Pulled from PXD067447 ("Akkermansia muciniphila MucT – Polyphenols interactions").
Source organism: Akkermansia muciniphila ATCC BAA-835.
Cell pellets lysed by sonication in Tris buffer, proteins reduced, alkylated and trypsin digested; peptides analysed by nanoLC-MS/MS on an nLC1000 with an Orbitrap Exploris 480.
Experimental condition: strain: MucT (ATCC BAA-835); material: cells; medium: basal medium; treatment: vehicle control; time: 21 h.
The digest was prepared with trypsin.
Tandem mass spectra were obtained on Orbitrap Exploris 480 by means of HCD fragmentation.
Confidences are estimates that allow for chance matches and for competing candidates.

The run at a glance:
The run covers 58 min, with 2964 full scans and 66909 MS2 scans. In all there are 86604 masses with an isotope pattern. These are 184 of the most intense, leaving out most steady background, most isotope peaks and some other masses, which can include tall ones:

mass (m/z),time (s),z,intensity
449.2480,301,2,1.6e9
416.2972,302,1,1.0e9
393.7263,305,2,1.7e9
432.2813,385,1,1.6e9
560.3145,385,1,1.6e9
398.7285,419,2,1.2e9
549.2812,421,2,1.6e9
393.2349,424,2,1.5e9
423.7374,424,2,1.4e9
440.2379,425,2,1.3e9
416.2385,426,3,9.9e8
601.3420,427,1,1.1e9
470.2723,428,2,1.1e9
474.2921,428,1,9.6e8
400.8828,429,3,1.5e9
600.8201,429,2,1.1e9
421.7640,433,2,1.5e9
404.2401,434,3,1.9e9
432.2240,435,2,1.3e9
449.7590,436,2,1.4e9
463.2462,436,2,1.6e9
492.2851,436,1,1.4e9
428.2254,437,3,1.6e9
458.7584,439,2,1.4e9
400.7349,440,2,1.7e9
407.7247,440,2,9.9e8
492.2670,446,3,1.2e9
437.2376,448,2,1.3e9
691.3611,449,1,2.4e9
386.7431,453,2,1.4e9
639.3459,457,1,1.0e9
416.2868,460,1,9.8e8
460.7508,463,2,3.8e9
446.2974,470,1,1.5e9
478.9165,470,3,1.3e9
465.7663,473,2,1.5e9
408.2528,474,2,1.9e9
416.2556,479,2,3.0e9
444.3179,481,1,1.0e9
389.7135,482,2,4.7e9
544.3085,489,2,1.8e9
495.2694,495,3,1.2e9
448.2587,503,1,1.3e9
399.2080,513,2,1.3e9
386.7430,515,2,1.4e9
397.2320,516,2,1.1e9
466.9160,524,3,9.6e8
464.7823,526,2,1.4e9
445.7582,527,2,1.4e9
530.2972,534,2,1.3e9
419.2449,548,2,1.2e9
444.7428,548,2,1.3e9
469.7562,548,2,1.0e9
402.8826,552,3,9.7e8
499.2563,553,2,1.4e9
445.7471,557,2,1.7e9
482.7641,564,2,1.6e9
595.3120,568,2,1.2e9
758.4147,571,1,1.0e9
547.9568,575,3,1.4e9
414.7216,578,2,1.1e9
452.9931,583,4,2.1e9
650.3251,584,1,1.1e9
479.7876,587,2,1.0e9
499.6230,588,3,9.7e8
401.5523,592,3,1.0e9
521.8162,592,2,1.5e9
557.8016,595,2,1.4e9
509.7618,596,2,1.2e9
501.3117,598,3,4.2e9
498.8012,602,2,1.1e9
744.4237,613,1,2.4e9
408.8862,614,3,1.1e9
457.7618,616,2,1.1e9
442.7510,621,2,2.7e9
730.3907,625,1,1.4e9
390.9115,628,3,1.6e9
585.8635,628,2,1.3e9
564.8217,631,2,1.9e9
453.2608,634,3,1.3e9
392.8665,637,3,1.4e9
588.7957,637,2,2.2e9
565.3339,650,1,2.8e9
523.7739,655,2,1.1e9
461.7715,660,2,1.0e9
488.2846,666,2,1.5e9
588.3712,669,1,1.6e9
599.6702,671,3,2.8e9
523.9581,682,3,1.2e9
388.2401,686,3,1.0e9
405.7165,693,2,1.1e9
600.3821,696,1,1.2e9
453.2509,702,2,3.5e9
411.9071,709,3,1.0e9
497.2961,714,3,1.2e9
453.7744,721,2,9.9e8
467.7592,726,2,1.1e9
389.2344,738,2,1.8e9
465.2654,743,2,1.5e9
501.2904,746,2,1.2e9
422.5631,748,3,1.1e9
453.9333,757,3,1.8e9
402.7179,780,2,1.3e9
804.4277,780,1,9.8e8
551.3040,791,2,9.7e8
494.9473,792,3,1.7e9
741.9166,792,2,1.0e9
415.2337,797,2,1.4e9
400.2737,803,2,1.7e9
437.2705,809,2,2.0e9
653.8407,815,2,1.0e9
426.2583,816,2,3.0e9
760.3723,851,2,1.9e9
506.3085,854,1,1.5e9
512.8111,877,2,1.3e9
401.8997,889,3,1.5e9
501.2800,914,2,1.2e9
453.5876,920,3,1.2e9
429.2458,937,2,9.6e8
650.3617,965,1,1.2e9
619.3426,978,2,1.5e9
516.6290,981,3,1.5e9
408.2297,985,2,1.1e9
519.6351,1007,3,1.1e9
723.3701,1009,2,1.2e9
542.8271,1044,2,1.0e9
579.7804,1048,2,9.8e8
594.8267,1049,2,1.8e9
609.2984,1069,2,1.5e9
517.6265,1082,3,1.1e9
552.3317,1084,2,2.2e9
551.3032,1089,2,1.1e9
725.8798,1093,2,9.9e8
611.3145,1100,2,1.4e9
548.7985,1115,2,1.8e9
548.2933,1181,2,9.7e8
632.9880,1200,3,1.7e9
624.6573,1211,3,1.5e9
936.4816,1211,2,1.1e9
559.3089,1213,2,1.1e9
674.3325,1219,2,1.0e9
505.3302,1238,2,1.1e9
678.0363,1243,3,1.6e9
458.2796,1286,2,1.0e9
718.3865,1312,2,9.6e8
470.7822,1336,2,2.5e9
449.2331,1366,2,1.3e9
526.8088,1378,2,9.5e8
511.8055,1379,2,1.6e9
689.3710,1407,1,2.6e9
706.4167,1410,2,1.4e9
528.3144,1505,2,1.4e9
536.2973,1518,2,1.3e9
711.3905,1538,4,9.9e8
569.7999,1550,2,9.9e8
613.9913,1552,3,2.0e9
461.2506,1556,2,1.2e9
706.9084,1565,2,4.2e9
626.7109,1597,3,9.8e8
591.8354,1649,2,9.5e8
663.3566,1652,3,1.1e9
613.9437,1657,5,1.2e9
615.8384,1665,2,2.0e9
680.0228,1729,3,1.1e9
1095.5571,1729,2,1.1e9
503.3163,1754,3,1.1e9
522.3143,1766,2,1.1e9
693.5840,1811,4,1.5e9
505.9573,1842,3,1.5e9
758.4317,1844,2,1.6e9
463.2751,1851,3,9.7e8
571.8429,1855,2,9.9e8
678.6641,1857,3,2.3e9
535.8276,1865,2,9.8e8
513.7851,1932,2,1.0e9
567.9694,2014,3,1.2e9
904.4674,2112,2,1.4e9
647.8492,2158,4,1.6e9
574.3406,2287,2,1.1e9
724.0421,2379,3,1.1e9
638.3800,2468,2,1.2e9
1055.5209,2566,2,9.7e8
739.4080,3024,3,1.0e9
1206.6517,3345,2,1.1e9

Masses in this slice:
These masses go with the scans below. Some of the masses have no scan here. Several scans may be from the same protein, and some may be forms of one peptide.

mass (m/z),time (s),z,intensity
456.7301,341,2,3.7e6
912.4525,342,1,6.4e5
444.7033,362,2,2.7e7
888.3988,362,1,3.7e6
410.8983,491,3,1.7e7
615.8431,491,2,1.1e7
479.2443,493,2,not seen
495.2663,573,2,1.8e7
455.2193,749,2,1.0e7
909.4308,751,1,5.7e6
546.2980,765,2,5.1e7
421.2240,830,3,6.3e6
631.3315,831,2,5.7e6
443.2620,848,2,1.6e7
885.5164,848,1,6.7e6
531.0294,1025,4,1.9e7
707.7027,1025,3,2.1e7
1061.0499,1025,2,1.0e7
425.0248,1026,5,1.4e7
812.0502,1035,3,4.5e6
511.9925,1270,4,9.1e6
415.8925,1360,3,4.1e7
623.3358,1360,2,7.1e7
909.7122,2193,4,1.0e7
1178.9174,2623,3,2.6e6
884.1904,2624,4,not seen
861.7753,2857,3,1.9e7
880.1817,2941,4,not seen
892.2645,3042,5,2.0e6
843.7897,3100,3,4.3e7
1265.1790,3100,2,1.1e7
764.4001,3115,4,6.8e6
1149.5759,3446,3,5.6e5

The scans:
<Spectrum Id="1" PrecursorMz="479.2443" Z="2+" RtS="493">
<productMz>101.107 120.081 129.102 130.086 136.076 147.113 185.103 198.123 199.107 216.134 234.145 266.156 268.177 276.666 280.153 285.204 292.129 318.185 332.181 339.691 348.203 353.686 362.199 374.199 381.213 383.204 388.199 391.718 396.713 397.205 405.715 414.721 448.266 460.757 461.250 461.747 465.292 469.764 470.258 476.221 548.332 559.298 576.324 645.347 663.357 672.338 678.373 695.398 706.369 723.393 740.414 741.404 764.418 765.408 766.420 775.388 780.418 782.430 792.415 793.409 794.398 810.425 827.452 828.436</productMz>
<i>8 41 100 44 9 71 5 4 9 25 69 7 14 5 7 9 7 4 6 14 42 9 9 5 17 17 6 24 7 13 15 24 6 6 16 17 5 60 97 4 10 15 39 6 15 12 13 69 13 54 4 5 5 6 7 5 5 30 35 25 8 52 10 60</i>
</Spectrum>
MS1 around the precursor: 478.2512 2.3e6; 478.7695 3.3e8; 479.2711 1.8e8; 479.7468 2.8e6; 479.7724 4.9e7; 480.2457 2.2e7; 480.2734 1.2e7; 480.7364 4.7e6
First choice: no peptide assigned

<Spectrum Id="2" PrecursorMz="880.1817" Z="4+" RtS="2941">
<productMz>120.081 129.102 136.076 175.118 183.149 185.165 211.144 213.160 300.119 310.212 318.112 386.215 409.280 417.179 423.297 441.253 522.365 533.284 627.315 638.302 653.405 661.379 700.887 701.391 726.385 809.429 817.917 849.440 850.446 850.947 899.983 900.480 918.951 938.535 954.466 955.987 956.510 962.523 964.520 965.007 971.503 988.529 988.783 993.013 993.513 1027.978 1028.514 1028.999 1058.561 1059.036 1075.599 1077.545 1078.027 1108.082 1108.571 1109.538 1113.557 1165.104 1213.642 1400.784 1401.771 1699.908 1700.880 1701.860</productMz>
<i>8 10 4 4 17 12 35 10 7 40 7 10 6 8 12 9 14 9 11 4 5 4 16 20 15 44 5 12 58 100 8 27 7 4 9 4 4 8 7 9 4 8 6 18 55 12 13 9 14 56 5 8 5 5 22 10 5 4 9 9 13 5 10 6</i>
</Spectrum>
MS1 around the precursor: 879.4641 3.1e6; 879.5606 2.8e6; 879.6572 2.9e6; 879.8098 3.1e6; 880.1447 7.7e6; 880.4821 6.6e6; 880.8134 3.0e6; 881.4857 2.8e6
First choice: DFSTGRAESAISAAVFASDAYISQGQEALARGDR, low
From: Tetratricopeptide repeat protein (Amuc_0965, B2UQR2), if the peptide is right
Fragment matches: 1027.978 (y19²⁺) | 954.466 (y18²⁺) | 120.081 (immonium F) | 1077.545 (y20²⁺) | 918.951 (y17²⁺) | 1701.860 (y33²⁺) | 817.917 (y15²⁺) | 136.076 (immonium Y) | 175.118 (y1) | 638.302 (b13-H2O²⁺)

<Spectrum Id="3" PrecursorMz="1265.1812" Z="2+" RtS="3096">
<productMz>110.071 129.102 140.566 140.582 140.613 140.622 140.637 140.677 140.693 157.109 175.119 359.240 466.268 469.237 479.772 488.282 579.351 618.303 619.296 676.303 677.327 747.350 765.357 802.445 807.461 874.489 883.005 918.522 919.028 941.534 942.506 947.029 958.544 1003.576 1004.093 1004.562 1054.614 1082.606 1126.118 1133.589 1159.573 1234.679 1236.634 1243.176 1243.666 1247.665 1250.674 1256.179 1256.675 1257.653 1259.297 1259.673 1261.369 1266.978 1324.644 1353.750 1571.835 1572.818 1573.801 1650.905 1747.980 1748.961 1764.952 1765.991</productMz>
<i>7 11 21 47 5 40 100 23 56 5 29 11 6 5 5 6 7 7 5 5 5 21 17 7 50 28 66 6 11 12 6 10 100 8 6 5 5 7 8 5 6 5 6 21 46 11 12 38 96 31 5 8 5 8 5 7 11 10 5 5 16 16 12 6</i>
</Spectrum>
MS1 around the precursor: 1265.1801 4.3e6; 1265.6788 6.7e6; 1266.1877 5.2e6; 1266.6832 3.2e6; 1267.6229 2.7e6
First choice: MFSGTLGAPPTVAILDNLSRELAR, high
From: Tetratricopeptide repeat protein (Amuc_0965, B2UQR2)
Fragment matches: 958.544 (y8) | 1256.675 (p-NH3²⁺) | 883.005 (y16²⁺) | 1256.179 (p-H2O²⁺) | 175.119 (y1) | 874.489 (y16-NH3²⁺) | 747.350 (b8-H2O) | 765.357 (b8) | 1747.980 (y16-NH3) | 359.240 (y3) | 919.028 (y17²⁺+i) | 1571.835 (b16) | 947.029 (y18²⁺) | 1003.576 (y19²⁺) | 1126.118 (y22²⁺) | 1082.606 (y21²⁺) | 1353.750 (y12-NH3) | 579.351 (internal-PPTVAI) | 1159.573 (b12) | 488.282 (y4) | 466.268 (internal-PPTVA) | 918.522 (y17²⁺) | 676.303 (b7-H2O) | 1133.589 (b22-H2O²⁺) | 619.296 (b6-H2O) | 157.109 (y1-H2O) | 1650.905 (y15-NH3)

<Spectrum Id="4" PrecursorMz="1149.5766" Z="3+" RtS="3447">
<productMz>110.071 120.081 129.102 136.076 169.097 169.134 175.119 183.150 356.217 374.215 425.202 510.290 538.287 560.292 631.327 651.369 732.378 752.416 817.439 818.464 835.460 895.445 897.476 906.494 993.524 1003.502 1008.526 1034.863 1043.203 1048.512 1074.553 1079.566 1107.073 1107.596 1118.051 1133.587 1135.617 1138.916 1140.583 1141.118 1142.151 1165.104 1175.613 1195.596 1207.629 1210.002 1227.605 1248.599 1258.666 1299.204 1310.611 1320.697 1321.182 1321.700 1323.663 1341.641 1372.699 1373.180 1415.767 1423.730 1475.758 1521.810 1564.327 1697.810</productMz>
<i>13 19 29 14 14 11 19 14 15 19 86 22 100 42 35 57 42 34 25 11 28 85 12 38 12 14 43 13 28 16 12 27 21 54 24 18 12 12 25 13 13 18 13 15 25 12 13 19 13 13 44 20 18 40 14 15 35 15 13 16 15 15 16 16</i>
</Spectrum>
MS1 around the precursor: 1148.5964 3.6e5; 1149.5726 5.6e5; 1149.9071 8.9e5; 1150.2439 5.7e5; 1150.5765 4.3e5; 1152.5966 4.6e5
First choice: [Gln->pyro-Glu]-QVVDLLTTASSNPLDGGVSDALCQAIYTAWQAR, high
From: Tetratricopeptide repeat protein (Amuc_0965, B2UQR2)
Fragment matches: 538.287 (b5) | 425.202 (b4) | 895.445 (y7) | 651.369 (b6) | 1310.611 (y11) | 1008.526 (y8) | 560.292 (y4) | 732.378 (y6) | 906.494 (b9-H2O) | 631.327 (y5) | 752.416 (b7) | 835.460 (b8-H2O) | 1079.566 (y9) | 1207.629 (y10) | 1118.051 (y21²⁺) | 510.290 (a5) | 175.119 (y1) | 374.215 (y3) | 1423.730 (y12) | 1195.596 (b12-NH3) | 136.076 (immonium Y) | 993.524 (b10-H2O)

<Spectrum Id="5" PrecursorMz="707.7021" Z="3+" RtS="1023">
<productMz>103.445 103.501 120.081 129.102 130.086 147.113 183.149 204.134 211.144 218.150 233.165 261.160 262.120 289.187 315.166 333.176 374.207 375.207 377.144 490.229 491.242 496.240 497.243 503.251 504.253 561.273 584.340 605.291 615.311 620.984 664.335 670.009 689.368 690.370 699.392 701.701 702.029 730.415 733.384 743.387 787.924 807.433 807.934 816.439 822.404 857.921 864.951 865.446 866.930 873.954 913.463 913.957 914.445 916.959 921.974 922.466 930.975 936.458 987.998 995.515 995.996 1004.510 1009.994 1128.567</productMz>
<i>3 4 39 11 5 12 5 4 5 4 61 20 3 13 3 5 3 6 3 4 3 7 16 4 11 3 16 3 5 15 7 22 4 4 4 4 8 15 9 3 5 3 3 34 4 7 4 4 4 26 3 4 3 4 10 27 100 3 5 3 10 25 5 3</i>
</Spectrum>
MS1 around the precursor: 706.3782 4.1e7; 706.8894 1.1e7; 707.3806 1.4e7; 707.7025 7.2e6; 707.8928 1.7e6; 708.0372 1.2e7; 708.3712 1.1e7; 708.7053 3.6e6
First choice: LFNDGDTKLRLDKNSDAAK, very high
From: Tetratricopeptide repeat protein (Amuc_0965, B2UQR2)
Fragment matches: 930.975 (y17²⁺) | 233.165 (a2) | 120.081 (immonium F) | 816.439 (y15²⁺) | 922.466 (y17-NH3²⁺) | 873.954 (y16²⁺) | 1004.510 (b9) | 670.009 (y18³⁺) | 261.160 (b2) | 620.984 (y17³⁺) | 730.415 (y13²⁺) | 289.187 (y3) | 147.113 (y1) | 129.102 (y1-H2O) | 995.996 (y18-NH3²⁺) | 921.974 (y17-H2O²⁺) | 733.384 (y7) | 702.029 (p-NH3³⁺) | 130.086 (y1-NH3) | 987.998 (b18²⁺) | 787.924 (y14²⁺) | 865.446 (y16-NH3²⁺) | 916.959 (b16²⁺) | 218.150 (y2) | 490.229 (b4) | 701.701 (p-H2O³⁺) | 864.951 (y16-H2O²⁺) | 605.291 (y6) | 262.120 (internal-FN) | 491.242 (y5) | 377.144 (internal-FND)

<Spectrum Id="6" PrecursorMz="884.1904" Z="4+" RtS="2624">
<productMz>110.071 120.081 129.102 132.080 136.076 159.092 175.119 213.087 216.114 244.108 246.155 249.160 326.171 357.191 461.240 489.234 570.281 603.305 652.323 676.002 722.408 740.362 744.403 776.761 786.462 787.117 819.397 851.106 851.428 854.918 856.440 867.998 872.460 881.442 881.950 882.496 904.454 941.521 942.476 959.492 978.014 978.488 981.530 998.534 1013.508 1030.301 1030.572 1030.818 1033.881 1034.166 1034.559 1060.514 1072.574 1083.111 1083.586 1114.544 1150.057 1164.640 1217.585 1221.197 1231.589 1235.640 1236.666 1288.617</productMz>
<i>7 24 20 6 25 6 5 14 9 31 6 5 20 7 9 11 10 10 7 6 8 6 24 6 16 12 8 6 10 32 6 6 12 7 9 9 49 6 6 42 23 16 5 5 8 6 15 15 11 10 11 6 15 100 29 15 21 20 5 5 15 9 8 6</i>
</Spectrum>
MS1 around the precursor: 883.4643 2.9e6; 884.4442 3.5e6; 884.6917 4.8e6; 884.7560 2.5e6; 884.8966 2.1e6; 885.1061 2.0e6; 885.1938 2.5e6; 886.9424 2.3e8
First choice: TSRDFSTGRAESAISAAVFASDAYISQGQEALAR, high
From: Tetratricopeptide repeat protein (Amuc_0965, B2UQR2)
Fragment matches: 904.454 (b18²⁺) | 959.492 (y9) | 854.918 (b17²⁺) | 136.076 (immonium Y) | 744.403 (y7) | 120.081 (immonium F) | 1150.057 (b23²⁺) | 1072.574 (y10) | 1231.589 (b24²⁺) | 1114.544 (b22²⁺) | 872.460 (y8) | 603.305 (b18³⁺) | 570.281 (b17³⁺) | 1235.640 (y11) | 819.397 (b16²⁺) | 1013.508 (b20²⁺) | 652.323 (b19³⁺) | 357.191 (internal-RAE) | 676.002 (b20³⁺) | 246.155 (y2) | 740.362 (b14²⁺) | 942.476 (y9-NH3) | 175.119 (y1)

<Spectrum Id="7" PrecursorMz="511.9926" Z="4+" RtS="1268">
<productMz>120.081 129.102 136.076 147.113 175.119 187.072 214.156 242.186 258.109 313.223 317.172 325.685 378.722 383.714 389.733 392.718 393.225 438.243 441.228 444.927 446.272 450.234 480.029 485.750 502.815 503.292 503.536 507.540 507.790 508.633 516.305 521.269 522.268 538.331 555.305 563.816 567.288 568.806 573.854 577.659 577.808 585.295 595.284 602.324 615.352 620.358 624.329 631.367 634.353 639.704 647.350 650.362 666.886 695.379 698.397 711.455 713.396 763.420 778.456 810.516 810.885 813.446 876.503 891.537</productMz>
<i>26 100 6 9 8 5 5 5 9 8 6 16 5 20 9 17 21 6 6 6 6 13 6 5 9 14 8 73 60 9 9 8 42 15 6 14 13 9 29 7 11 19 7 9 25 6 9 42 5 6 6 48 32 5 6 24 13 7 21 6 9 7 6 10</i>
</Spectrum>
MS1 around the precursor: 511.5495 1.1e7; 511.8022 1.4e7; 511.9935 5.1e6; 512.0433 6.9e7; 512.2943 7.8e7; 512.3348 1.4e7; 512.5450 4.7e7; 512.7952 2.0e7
First choice: YLSQPEESTEDAKEYQK, moderate
From: Tetratricopeptide repeat protein (Amuc_0965, B2UQR2), if the peptide is right
Fragment matches: 383.714 (y6²⁺) | 567.288 (y4) | 147.113 (y1) | 441.228 (y7²⁺) | 438.243 (y3) | 136.076 (immonium Y) | 695.379 (y5)

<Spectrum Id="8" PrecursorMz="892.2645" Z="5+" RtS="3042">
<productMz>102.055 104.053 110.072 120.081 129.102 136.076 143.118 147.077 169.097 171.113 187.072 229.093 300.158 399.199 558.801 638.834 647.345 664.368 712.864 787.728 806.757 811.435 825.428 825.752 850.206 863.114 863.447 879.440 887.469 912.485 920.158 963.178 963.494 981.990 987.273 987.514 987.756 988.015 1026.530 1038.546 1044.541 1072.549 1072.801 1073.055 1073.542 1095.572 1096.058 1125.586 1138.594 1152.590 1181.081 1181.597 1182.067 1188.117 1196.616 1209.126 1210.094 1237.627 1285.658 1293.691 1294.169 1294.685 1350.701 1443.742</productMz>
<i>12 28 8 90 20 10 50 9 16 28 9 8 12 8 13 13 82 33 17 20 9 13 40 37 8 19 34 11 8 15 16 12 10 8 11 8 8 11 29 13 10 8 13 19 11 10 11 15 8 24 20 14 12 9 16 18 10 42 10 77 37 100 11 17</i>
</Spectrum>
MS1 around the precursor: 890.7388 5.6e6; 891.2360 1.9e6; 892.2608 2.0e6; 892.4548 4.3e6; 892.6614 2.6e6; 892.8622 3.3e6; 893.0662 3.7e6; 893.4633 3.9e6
First choice: AVNNLVDSHHYVDALERLNEALLIGEFMPAVNTFPYEKK, high
From: Tetratricopeptide repeat protein (Amuc_0965, B2UQR2)
Fragment matches: 1294.685 (y11+i) | 120.081 (immonium F) | 647.345 (y11²⁺) | 1293.691 (y11) | 143.118 (a2) | 1237.627 (b22²⁺) | 825.428 (b22³⁺) | 1294.169 (b23²⁺) | 863.447 (b23³⁺+i) | 664.368 (y5) | 1026.530 (y8) | 104.053 (immonium M) | 171.113 (b2) | 129.102 (y1-H2O) | 787.728 (b21³⁺) | 1181.081 (b21²⁺) | 863.114 (b23³⁺) | 1443.742 (b26²⁺) | 712.864 (y12²⁺) | 169.097 (internal-PA) | 1196.616 (y10) | 1125.586 (y9) | 912.485 (y7) | 811.435 (y6) | 638.834 (y11-NH3²⁺) | 300.158 (internal-DAL) | 102.055 (immonium E) | 879.440 (y15²⁺) | 1350.701 (b24²⁺) | 136.076 (immonium Y) | 1285.658 (b23-NH3²⁺) | 187.072 (internal-DA) | 399.199 (b4) | 110.072 (immonium H) | 229.093 (internal-NN)

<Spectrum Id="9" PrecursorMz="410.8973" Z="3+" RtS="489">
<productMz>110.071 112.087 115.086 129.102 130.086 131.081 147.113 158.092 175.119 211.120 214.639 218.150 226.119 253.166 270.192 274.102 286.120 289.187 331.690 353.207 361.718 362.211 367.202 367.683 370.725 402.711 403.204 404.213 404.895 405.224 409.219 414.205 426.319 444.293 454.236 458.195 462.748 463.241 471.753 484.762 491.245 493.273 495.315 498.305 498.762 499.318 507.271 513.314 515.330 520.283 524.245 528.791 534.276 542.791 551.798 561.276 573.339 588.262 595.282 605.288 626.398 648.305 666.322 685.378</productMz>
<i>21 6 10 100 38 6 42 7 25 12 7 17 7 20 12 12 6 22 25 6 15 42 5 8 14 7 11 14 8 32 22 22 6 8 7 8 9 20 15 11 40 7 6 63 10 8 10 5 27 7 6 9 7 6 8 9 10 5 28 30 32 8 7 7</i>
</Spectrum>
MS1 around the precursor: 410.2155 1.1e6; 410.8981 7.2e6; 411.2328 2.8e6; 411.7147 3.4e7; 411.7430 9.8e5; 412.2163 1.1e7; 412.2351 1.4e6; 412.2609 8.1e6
Relative to scan 5, this peptide measures about 890.41 Da lighter. Recurring here: scan 5's y1, y2, y3, y5 and y6. Moved by the same mass, divided by the ion's charge: that scan's b16²⁺ to 471.753 (b8²⁺ here), b18²⁺ to 542.791 (b10²⁺ here).
First choice: LRLDKNSDAAK, very high
From: Tetratricopeptide repeat protein (Amuc_0965, B2UQR2)
Fragment matches: 129.102 (y1-H2O) | 498.305 (b4) | 362.211 (b6-NH3²⁺) | 147.113 (y1) | 491.245 (y5) | 130.086 (y1-NH3) | 626.398 (b5) | 405.224 (p-NH3³⁺) | 605.288 (y6) | 289.187 (y3) | 463.241 (b8-NH3²⁺) | 253.166 (b2-NH3) | 218.150 (y2) | 361.718 (b6-H2O²⁺) | 471.753 (b8²⁺) | 404.213 (y4) | 370.725 (b6²⁺) | 270.192 (b2) | 274.102 (internal-SDA) | 498.762 (b9-NH3²⁺) | 507.271 (b9²⁺) | 462.748 (b8-H2O²⁺) | 404.895 (p-H2O³⁺) | 534.276 (b10-NH3²⁺) | 112.087 (immonium R-NH3) | 542.791 (b10²⁺) | 588.262 (y6-NH3) | 513.314 (internal-RLDK)
Another precursor seems to contribute: ARADFSR (2+, m/z 411.72): 175.119 (y1) | 409.219 (y3) | 524.245 (y4) | 561.276 (b5) | 595.282 (y5) | 648.305 (b6)

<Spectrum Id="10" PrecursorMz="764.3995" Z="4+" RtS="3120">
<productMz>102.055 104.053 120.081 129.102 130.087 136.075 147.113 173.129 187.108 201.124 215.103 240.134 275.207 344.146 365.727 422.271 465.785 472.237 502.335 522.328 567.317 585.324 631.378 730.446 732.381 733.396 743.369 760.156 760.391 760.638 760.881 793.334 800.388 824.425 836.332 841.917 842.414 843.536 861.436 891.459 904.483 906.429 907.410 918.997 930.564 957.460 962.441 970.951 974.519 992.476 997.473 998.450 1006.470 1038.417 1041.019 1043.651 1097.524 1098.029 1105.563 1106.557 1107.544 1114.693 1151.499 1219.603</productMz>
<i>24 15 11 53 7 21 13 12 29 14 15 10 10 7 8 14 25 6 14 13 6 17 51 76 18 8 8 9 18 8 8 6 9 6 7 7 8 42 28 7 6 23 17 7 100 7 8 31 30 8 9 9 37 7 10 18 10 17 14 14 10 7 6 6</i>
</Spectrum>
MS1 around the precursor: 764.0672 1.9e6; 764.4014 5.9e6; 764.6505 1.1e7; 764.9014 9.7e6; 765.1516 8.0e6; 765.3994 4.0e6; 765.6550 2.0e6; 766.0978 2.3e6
First choice: DVEKLFELMNGKDYEEALSLVENLKK, very high
From: Tetratricopeptide repeat protein (Amuc_0965, B2UQR2)
Fragment matches: 930.564 (y8) | 730.446 (y6) | 129.102 (y1-H2O) | 631.378 (y5) | 843.536 (y7) | 1006.470 (b17²⁺) | 970.951 (b16²⁺) | 974.519 (b8) | 187.108 (a2) | 861.436 (b7) | 465.785 (y8²⁺) | 102.055 (immonium E) | 906.429 (b15²⁺) | 136.075 (immonium Y) | 1043.651 (y9) | 585.324 (b5) | 1098.029 (b19-H2O²⁺+i) | 215.103 (b2) | 104.053 (immonium M) | 502.335 (y4) | 201.124 (internal-LS) | 422.271 (y7²⁺) | 1106.557 (b9+i) | 1105.563 (b9) | 147.113 (y1) | 522.328 (y9²⁺) | 173.129 (internal-LS-CO) | 120.081 (immonium F) | 1097.524 (b19-H2O²⁺) | 275.207 (y2) | 997.473 (b17-H2O²⁺) | 962.441 (b16-NH3²⁺) | 365.727 (y6²⁺) | 1114.693 (y10) | 130.087 (y1-NH3) | 344.146 (b3) | 567.317 (b5-H2O) | 1219.603 (b10) | 472.237 (b4) | 904.483 (y23³⁺)

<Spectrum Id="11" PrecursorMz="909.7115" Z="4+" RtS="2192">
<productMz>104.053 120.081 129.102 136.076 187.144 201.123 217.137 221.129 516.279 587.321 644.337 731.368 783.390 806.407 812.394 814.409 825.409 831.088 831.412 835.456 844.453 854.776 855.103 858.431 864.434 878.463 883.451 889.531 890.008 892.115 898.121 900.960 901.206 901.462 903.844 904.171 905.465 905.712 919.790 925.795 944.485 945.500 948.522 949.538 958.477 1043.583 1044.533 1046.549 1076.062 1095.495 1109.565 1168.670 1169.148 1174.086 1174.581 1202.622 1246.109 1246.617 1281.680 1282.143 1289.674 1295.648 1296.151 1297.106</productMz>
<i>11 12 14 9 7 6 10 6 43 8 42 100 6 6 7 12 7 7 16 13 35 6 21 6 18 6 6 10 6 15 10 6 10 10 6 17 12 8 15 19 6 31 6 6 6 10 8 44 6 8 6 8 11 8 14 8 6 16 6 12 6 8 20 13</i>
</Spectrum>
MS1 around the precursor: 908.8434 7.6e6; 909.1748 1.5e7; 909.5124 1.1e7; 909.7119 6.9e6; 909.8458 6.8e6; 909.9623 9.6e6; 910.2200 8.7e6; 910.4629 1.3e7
First choice: MLEAVEREIRSNAQKMSLMESGVTTISGAPSGQK, high
From: Tetratricopeptide repeat protein (Amuc_0965, B2UQR2)
Fragment matches: 731.368 (y8) | 1046.549 (y11) | 516.279 (y5) | 644.337 (y7) | 844.453 (y9) | 945.500 (y10) | 1296.151 (b23²⁺+i) | 1246.617 (b22²⁺+i) | 1174.581 (b20²⁺+i) | 129.102 (y1-H2O) | 814.409 (b14²⁺) | 905.465 (p-NH3⁴⁺) | 104.053 (immonium M) | 217.137 (a2) | 1174.086 (b20²⁺) | 1202.622 (y13) | 1295.648 (b23²⁺) | 905.712 (p-NH3⁴⁺+i) | 587.321 (y6) | 831.088 (b22³⁺) | 812.394 (b7-NH3) | 878.463 (b15²⁺) | 1109.565 (b19²⁺) | 201.123 (internal-SL) | 1289.674 (y14) | 958.477 (b8) | 1246.109 (b22²⁺)

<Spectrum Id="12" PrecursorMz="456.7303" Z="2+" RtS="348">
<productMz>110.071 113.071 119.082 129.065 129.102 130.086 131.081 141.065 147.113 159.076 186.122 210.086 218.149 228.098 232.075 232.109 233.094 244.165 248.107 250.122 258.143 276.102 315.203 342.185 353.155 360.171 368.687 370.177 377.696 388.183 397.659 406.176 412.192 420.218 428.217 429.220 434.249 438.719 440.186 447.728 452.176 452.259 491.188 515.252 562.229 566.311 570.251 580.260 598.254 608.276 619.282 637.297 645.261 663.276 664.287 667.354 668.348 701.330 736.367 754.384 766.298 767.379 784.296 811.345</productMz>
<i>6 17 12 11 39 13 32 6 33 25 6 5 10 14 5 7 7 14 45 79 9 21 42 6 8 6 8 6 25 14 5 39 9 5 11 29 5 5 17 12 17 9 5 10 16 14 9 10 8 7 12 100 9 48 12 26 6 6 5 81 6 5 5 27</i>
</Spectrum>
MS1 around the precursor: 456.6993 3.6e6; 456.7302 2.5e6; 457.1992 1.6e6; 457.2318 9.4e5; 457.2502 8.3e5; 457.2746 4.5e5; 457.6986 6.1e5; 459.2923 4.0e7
First choice: GTSTNHPAK, very high
From: Tetratricopeptide repeat protein (Amuc_0965, B2UQR2)
Fragment matches: 754.384 (y7) | 315.203 (y3) | 129.102 (y1-H2O) | 147.113 (y1) | 131.081 (a2) | 667.354 (y6) | 159.076 (b2) | 377.696 (y7²⁺) | 440.186 (internal-STNH) | 228.098 (b3-H2O) | 566.311 (y5) | 130.086 (y1-NH3) | 447.728 (p-H2O²⁺) | 428.217 (y8²⁺) | 218.149 (y2) | 452.259 (y4) | 353.155 (internal-TNH) | 368.687 (y7-H2O²⁺) | 598.254 (b6) | 141.065 (b2-H2O) | 110.071 (immonium H) | 736.367 (y7-H2O) | 434.249 (y4-H2O)

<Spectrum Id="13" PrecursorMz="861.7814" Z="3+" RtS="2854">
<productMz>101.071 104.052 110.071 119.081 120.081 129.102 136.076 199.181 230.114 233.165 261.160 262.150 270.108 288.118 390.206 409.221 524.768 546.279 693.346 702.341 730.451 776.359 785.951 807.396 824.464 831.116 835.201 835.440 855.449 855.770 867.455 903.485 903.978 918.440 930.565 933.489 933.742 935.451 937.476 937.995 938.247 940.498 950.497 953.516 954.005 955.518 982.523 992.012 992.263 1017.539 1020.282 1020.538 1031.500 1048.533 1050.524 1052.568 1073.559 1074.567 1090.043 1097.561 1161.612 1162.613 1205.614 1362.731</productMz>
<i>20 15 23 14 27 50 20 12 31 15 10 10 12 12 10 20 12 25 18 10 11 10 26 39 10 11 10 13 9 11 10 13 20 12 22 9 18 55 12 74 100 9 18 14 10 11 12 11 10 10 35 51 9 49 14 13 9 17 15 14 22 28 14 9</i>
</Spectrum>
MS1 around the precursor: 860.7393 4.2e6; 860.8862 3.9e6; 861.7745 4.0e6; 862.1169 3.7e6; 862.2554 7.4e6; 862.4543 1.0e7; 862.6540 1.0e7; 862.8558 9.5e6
First choice: LFELMNGKDYEEALSLVENLKK, high
From: Tetratricopeptide repeat protein (Amuc_0965, B2UQR2)
Fragment matches: 129.102 (y1-H2O) | 1048.533 (b9) | 120.081 (immonium F) | 930.565 (y8) | 136.076 (immonium Y) | 104.052 (immonium M) | 233.165 (a2) | 1097.561 (y19²⁺) | 918.440 (b16-H2O²⁺) | 524.768 (b9²⁺) | 855.770 (p-H2O³⁺) | 730.451 (y6) | 261.160 (b2) | 390.206 (b3) | 1031.500 (b9-NH3) | 933.489 (b8)

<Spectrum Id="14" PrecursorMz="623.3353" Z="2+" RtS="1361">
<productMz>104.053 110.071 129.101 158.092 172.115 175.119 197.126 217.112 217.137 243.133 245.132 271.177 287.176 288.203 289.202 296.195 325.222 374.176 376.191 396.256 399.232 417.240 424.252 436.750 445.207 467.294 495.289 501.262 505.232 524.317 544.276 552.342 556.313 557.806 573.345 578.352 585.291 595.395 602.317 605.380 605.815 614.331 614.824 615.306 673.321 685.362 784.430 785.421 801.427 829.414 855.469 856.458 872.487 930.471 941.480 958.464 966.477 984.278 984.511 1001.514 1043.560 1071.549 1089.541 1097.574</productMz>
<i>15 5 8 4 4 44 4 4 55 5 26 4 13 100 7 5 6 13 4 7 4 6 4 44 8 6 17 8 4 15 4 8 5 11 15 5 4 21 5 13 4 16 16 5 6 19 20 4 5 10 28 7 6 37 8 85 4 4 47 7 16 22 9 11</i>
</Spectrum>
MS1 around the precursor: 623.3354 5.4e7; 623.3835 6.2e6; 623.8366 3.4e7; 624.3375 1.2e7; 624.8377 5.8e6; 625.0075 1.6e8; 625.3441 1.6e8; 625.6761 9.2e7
First choice: MLEAVEREIR, very high
From: Tetratricopeptide repeat protein (Amuc_0965, B2UQR2)
Fragment matches: 288.203 (y2) | 958.464 (b8) | 217.137 (a2) | 984.511 (y8-NH3) | 436.750 (y7²⁺) | 175.119 (y1) | 930.471 (a8) | 855.469 (y7-NH3) | 245.132 (b2) | 1071.549 (b9) | 784.430 (y6-NH3) | 685.362 (y5-NH3) | 614.824 (p-NH3²⁺) | 1043.560 (a9) | 614.331 (p-H2O²⁺) | 104.053 (immonium M) | 573.345 (y4) | 374.176 (b3) | 1097.574 (y9-NH3) | 557.806 (y9²⁺) | 829.414 (b7) | 445.207 (b4) | 673.321 (b6) | 417.240 (y3) | 872.487 (y7) | 556.313 (y4-NH3) | 243.133 (internal-LE) | 801.427 (a7) | 158.092 (y1-NH3) | 544.276 (b5) | 271.177 (y2-NH3) | 399.232 (y3-H2O)

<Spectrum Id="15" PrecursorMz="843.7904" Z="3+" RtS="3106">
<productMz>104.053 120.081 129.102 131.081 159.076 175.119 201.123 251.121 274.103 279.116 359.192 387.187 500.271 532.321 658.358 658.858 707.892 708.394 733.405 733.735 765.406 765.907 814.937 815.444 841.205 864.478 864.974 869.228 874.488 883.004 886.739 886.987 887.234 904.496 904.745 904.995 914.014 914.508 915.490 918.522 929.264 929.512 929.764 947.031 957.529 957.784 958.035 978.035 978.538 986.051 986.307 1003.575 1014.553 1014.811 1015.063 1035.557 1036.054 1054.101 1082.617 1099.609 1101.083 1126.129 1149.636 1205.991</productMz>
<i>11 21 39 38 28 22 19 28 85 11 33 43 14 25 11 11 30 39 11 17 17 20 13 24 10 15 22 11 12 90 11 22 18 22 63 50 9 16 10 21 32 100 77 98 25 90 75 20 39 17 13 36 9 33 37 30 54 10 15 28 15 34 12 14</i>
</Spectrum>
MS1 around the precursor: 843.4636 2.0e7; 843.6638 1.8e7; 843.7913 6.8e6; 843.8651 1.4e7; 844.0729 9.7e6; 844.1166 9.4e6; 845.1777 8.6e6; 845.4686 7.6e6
The same neutral mass as scan 3, in a different charge state and at about the same time. Shared peaks include scan 3's y1, y16²⁺, y17²⁺, y18²⁺, y19²⁺, y21²⁺ and y22²⁺.
First choice: MFSGTLGAPPTVAILDNLSRELAR, high
From: Tetratricopeptide repeat protein (Amuc_0965, B2UQR2)
Fragment matches: 947.031 (y18²⁺) | 883.004 (y16²⁺) | 1003.575 (y19²⁺) | 1126.129 (y22²⁺) | 359.192 (internal-SGTL) | 251.121 (a2) | 175.119 (y1) | 918.522 (y17²⁺) | 120.081 (immonium F) | 1082.617 (y21²⁺) | 874.488 (y16-NH3²⁺) | 279.116 (b2) | 104.053 (immonium M) | 1054.101 (y20²⁺)

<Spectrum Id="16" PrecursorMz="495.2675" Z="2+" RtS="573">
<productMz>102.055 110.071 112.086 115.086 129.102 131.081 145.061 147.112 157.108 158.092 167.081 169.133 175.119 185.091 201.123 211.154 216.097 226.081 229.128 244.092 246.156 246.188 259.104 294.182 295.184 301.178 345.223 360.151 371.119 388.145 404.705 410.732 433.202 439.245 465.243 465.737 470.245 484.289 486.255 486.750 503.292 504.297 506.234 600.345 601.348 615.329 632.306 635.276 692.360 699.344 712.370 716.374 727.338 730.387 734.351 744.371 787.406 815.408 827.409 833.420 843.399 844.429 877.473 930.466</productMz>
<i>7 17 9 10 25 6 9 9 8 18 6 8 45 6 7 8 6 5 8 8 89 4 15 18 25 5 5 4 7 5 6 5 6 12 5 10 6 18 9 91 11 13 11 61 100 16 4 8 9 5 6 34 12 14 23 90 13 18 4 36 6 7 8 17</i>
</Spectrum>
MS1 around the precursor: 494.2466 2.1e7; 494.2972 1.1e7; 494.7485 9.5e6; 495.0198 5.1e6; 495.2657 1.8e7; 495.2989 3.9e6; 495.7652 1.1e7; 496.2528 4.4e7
First choice: RVVEMEAR, high
From: Tetratricopeptide repeat protein (Amuc_0965, B2UQR2)
Fragment matches: 486.750 (p-NH3²⁺) | 744.371 (b6) | 246.156 (y2) | 175.119 (y1) | 833.420 (y7) | 716.374 (a6) | 734.351 (y6) | 158.092 (y1-NH3) | 815.408 (b7) | 484.289 (b4) | 615.329 (b5) | 727.338 (b6-NH3) | 506.234 (y4) | 486.255 (p-H2O²⁺) | 112.086 (immonium R-NH3) | 229.128 (y2-NH3) | 157.108 (y1-H2O) | 635.276 (y5) | 102.055 (immonium E)
Another precursor seems to contribute: SGNEPSAGIR (2+, m/z 494.25): 145.061 (b2) | 259.104 (b3) | 345.223 (y3) | 388.145 (b4) | 503.292 (y5) | 600.345 (y6)

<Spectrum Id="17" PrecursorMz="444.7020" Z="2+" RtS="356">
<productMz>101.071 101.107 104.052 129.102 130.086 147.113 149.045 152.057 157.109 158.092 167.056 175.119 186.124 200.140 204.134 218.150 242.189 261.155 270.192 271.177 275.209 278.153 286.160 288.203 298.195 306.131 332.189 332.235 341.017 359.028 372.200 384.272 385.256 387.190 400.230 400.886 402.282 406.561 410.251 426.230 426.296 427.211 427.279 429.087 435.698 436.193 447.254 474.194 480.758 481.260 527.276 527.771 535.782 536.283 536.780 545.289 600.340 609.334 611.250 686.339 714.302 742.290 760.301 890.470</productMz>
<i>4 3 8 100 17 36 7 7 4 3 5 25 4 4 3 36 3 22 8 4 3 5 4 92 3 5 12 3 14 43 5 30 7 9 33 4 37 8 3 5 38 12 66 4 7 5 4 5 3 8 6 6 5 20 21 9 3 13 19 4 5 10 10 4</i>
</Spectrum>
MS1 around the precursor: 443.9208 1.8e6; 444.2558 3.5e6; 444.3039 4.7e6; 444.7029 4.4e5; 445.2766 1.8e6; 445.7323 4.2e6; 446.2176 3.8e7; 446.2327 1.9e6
First choice: DSDRHMK, high
From: Tetratricopeptide repeat protein (Amuc_0965, B2UQR2)
Fragment matches: 129.102 (y1-H2O) | 147.113 (y1) | 611.250 (b5) | 130.086 (y1-NH3) | 742.290 (b6) | 387.190 (y6²⁺) | 104.052 (immonium M) | 435.698 (p-H2O²⁺) | 474.194 (b4) | 714.302 (a6) | 306.131 (b5²⁺) | 436.193 (p-NH3²⁺) | 278.153 (y2) | 286.160 (y4²⁺) | 686.339 (y5) | 101.107 (immonium K)

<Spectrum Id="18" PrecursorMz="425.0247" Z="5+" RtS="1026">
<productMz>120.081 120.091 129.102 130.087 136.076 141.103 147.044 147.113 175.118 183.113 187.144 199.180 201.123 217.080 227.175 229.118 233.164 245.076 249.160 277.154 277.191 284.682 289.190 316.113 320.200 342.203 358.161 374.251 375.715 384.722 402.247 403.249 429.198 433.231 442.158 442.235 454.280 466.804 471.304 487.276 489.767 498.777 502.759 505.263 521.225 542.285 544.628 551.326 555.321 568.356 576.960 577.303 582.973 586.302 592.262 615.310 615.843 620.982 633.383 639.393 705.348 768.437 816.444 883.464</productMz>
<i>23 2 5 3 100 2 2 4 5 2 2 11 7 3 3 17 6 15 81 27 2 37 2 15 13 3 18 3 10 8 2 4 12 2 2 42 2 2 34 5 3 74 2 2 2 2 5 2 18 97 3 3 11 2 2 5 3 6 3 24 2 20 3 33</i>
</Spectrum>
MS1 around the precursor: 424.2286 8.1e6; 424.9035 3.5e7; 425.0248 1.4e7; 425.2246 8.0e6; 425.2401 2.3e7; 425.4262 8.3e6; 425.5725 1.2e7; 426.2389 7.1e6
Same neutral mass as scan 5, in a different charge state and at about the same time. Shared peaks include scan 5's y1, y3, y15²⁺ and y17³⁺.
First choice: LFNDGDTKLRLDKNSDAAK, high
From: Tetratricopeptide repeat protein (Amuc_0965, B2UQR2)
Fragment matches: 120.081 (immonium F) | 582.973 (y16³⁺) | 201.123 (y2-NH3) | 620.982 (y17³⁺) | 233.164 (a2) | 129.102 (y1-H2O) | 544.628 (y15³⁺) | 487.276 (y13³⁺) | 147.113 (y1) | 816.444 (y15²⁺) | 615.843 (y11²⁺) | 130.087 (y1-NH3) | 502.759 (b9²⁺) | 289.190 (y3)
Another precursor seems to contribute: YLIDEAPPAKR (3+, m/z 424.90): 175.118 (y1) | 277.154 (b2) | 374.251 (y3) | 471.304 (y4) | 505.263 (b4) | 568.356 (y5) | 639.393 (y6) | 705.348 (b6) | 768.437 (y7) | 883.464 (y8)

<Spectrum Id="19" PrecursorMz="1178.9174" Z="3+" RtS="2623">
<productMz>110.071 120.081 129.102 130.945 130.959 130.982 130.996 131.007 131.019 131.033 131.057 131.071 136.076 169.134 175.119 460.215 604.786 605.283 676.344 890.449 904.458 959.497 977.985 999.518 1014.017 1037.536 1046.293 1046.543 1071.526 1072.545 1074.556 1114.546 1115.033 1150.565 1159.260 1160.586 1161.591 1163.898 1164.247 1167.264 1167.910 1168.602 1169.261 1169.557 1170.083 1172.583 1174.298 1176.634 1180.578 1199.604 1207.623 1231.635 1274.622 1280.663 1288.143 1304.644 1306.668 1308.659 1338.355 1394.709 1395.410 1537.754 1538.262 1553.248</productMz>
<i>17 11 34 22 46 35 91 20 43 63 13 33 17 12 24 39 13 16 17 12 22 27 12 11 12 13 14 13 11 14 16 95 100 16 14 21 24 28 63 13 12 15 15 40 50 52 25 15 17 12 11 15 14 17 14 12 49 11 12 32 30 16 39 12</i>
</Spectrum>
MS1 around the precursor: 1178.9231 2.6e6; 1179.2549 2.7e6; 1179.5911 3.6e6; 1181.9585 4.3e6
First choice: TSRDFSTGRAESAISAAVFASDAYISQGQEALAR with an M+1 precursor, low
From: Tetratricopeptide repeat protein (Amuc_0965, B2UQR2), if the peptide is right
Fragment matches: 1114.546 (b22²⁺) | 1172.583 (p-H2O³⁺) | 1306.668 (y12) | 1538.262 (y30²⁺+i) | 460.215 (b4) | 959.497 (y9) | 175.119 (y1) | 904.458 (b18²⁺) | 136.076 (immonium Y) | 605.283 (b11²⁺+i) | 1537.754 (y30²⁺) | 1288.143 (b25²⁺) | 604.786 (b11²⁺) | 977.985 (b19²⁺) | 120.081 (immonium F)

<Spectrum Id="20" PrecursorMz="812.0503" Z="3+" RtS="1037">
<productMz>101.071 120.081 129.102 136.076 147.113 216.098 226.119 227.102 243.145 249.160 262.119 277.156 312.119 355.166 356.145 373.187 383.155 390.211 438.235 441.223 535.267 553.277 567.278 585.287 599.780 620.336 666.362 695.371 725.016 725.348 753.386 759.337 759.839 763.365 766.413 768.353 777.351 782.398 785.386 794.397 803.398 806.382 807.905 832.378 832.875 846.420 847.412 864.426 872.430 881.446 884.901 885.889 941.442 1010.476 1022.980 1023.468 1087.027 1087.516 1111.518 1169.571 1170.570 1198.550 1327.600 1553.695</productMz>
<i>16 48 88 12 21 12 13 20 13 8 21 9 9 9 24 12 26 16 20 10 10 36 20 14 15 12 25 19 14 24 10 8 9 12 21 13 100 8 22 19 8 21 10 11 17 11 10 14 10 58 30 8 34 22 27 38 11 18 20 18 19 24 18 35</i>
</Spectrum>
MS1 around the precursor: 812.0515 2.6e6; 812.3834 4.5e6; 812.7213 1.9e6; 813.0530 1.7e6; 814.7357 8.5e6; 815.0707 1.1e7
First choice: FNKYLSQPEESTEDAKEYQK, very high
From: Tetratricopeptide repeat protein (Amuc_0965, B2UQR2)
Fragment matches: 777.351 (b13²⁺) | 129.102 (y1-H2O) | 881.446 (b7) | 120.081 (immonium F) | 553.277 (b4) | 1553.695 (b13) | 941.442 (y16²⁺) | 884.901 (y15²⁺) | 1022.980 (y17²⁺) | 666.362 (b5) | 356.145 (internal-PEE) | 725.348 (y18³⁺+i) | 1198.550 (y10) | 1010.476 (y8) | 806.382 (p-NH3³⁺) | 147.113 (y1) | 262.119 (b2) | 766.413 (y6) | 438.235 (y3) | 567.278 (y4) | 1111.518 (y9) | 227.102 (internal-PE) | 695.371 (y5) | 1327.600 (y11) | 832.875 (y14-NH3²⁺) | 390.211 (b3) | 101.071 (immonium Q) | 599.780 (y10²⁺) | 864.426 (b7-NH3) | 725.016 (y18³⁺) | 768.353 (b13-H2O²⁺) | 226.119 (internal-QP) | 243.145 (internal-NK) | 373.187 (b3-NH3) | 136.076 (immonium Y) | 216.098 (internal-SQ) | 832.378 (y14-H2O²⁺) | 1087.027 (y18²⁺) | 535.267 (b4-H2O) | 753.386 (b6) | 441.223 (b7²⁺) | 277.156 (internal-YL) | 249.160 (internal-YL-CO)

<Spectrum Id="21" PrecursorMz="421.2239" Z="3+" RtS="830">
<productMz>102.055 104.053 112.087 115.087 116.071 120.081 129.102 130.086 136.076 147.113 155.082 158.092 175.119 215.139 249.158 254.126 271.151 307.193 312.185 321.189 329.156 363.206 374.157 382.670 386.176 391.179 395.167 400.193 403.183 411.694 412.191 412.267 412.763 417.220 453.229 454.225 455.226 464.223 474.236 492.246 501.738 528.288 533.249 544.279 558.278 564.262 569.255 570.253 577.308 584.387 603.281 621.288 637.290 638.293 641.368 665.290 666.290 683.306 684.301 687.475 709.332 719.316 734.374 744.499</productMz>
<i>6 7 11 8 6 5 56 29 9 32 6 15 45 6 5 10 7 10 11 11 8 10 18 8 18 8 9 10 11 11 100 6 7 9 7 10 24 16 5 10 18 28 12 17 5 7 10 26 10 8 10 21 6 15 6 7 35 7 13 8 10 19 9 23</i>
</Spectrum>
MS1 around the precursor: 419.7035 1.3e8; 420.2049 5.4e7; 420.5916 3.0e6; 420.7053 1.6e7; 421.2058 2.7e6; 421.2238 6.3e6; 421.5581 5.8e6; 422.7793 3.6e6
First choice: GDRAKLEECLK, very high
From: Tetratricopeptide repeat protein (Amuc_0965, B2UQR2)
Fragment matches: 129.102 (y1-H2O) | 147.113 (y1) | 130.086 (y1-NH3) | 528.288 (b5) | 621.288 (y5) | 501.738 (b9²⁺) | 321.189 (b6²⁺) | 112.087 (immonium R-NH3) | 312.185 (b6-H2O²⁺) | 400.193 (b4) | 492.246 (y4) | 603.281 (y5-H2O) | 363.206 (y3) | 734.374 (y6) | 329.156 (b3) | 641.368 (b6) | 102.055 (immonium E) | 558.278 (b10²⁺) | 474.236 (y4-H2O)

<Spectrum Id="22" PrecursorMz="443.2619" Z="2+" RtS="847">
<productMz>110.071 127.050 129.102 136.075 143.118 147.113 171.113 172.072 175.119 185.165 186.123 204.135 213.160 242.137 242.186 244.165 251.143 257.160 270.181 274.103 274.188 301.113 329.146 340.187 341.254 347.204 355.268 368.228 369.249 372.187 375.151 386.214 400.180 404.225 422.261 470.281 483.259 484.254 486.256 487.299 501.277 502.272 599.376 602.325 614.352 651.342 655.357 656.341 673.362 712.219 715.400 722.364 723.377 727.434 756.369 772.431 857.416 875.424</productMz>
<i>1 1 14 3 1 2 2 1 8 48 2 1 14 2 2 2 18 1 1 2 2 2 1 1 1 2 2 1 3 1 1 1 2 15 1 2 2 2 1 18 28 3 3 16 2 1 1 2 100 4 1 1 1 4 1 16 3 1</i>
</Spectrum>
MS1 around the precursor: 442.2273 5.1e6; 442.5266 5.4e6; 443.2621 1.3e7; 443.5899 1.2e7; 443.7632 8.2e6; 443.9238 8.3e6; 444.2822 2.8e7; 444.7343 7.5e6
First choice: LVADNVVR, very high
From: Tetratricopeptide repeat protein (Amuc_0965, B2UQR2)
Fragment matches: 673.362 (y6) | 185.165 (a2) | 487.299 (y4) | 602.325 (y5) | 772.431 (y7) | 213.160 (b2) | 175.119 (y1) | 400.180 (internal-VADN) | 171.113 (internal-VA) | 274.188 (y2) | 301.113 (internal-ADN) | 656.341 (y6-NH3) | 655.357 (y6-H2O) | 143.118 (internal-VA-CO) | 257.160 (y2-NH3) | 329.146 (internal-DNV)

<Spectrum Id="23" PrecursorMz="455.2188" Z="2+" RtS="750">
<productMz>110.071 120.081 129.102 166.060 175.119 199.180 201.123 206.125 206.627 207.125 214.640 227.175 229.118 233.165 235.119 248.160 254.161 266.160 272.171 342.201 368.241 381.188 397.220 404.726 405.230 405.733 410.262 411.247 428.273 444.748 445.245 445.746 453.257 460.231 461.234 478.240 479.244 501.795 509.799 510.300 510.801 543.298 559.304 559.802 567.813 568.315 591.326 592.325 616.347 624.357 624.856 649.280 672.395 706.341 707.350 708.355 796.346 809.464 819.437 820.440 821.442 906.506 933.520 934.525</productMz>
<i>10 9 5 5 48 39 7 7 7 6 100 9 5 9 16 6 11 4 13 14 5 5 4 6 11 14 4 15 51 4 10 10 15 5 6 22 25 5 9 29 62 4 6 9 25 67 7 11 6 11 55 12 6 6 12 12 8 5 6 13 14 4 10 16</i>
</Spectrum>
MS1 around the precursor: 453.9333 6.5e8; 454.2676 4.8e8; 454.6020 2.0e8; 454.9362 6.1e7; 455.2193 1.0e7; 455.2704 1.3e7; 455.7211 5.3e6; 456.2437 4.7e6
First choice: LFNDGDTK, high
From: Tetratricopeptide repeat protein (Amuc_0965, B2UQR2)
Fragment matches: 649.280 (y6) | 120.081 (immonium F) | 233.165 (a2) | 796.346 (y7) | 248.160 (y2) | 129.102 (y1-H2O)

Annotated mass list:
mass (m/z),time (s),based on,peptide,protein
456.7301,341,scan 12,GTSTNHPAK,Tetratricopeptide repeat protein (B2UQR2)
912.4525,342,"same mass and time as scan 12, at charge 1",GTSTNHPAK,Tetratricopeptide repeat protein (B2UQR2)
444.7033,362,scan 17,DSDRHMK,Tetratricopeptide repeat protein (B2UQR2)
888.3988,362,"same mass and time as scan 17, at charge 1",DSDRHMK,Tetratricopeptide repeat protein (B2UQR2)
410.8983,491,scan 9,LRLDKNSDAAK,Tetratricopeptide repeat protein (B2UQR2)
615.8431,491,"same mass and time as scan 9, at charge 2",LRLDKNSDAAK,Tetratricopeptide repeat protein (B2UQR2)
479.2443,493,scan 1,unassigned,-
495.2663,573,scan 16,RVVEMEAR,Tetratricopeptide repeat protein (B2UQR2)
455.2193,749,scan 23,LFNDGDTK,Tetratricopeptide repeat protein (B2UQR2)
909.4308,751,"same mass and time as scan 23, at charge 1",LFNDGDTK,Tetratricopeptide repeat protein (B2UQR2)
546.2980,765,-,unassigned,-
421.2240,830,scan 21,GDRAKLEECLK,Tetratricopeptide repeat protein (B2UQR2)
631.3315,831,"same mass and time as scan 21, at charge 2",GDRAKLEECLK,Tetratricopeptide repeat protein (B2UQR2)
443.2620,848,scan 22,LVADNVVR,Tetratricopeptide repeat protein (B2UQR2)
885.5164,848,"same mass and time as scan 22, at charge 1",LVADNVVR,Tetratricopeptide repeat protein (B2UQR2)
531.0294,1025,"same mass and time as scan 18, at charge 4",LFNDGDTKLRLDKNSDAAK,Tetratricopeptide repeat protein (B2UQR2)
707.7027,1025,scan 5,LFNDGDTKLRLDKNSDAAK,Tetratricopeptide repeat protein (B2UQR2)
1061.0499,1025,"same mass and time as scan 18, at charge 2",LFNDGDTKLRLDKNSDAAK,Tetratricopeptide repeat protein (B2UQR2)
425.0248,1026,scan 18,LFNDGDTKLRLDKNSDAAK,Tetratricopeptide repeat protein (B2UQR2)
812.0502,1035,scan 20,FNKYLSQPEESTEDAKEYQK,Tetratricopeptide repeat protein (B2UQR2)
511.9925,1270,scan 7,YLSQPEESTEDAKEYQK (uncertain),"Tetratricopeptide repeat protein (B2UQR2), if the peptide is right"
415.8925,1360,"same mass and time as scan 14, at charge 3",MLEAVEREIR,Tetratricopeptide repeat protein (B2UQR2)
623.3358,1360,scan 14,MLEAVEREIR,Tetratricopeptide repeat protein (B2UQR2)
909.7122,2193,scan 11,MLEAVEREIRSNAQKMSLMESGVTTISGAPSGQK,Tetratricopeptide repeat protein (B2UQR2)
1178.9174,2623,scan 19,TSRDFSTGRAESAISAAVFASDAYISQGQEALAR with an M+1 precursor (uncertain),"Tetratricopeptide repeat protein (B2UQR2), if the peptide is right"
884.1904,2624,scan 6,TSRDFSTGRAESAISAAVFASDAYISQGQEALAR,Tetratricopeptide repeat protein (B2UQR2)
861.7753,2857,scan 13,LFELMNGKDYEEALSLVENLKK,Tetratricopeptide repeat protein (B2UQR2)
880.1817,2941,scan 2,DFSTGRAESAISAAVFASDAYISQGQEALARGDR (uncertain),"Tetratricopeptide repeat protein (B2UQR2), if the peptide is right"
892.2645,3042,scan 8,AVNNLVDSHHYVDALERLNEALLIGEFMPAVNTFPYEKK,Tetratricopeptide repeat protein (B2UQR2)
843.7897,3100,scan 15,MFSGTLGAPPTVAILDNLSRELAR,Tetratricopeptide repeat protein (B2UQR2)
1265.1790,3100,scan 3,MFSGTLGAPPTVAILDNLSRELAR,Tetratricopeptide repeat protein (B2UQR2)
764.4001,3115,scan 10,DVEKLFELMNGKDYEEALSLVENLKK,Tetratricopeptide repeat protein (B2UQR2)
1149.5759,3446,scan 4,[Gln->pyro-Glu]-QVVDLLTTASSNPLDGGVSDALCQAIYTAWQAR,Tetratricopeptide repeat protein (B2UQR2)

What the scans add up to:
- Scans 3, 4, 5, 6, 8, 9, 10, 11, 12, 13, 14, 15, 16, 17, 18, 20, 21, 22 and 23: 17 peptides of Tetratricopeptide repeat protein (Amuc_0965, B2UQR2). These scans cover residues 84-103, 119-159, 168-201, 206-214, 225-232, 277-365 and 374-444 of its 624 residues. Scans 2, 7 and 19 may belong here too.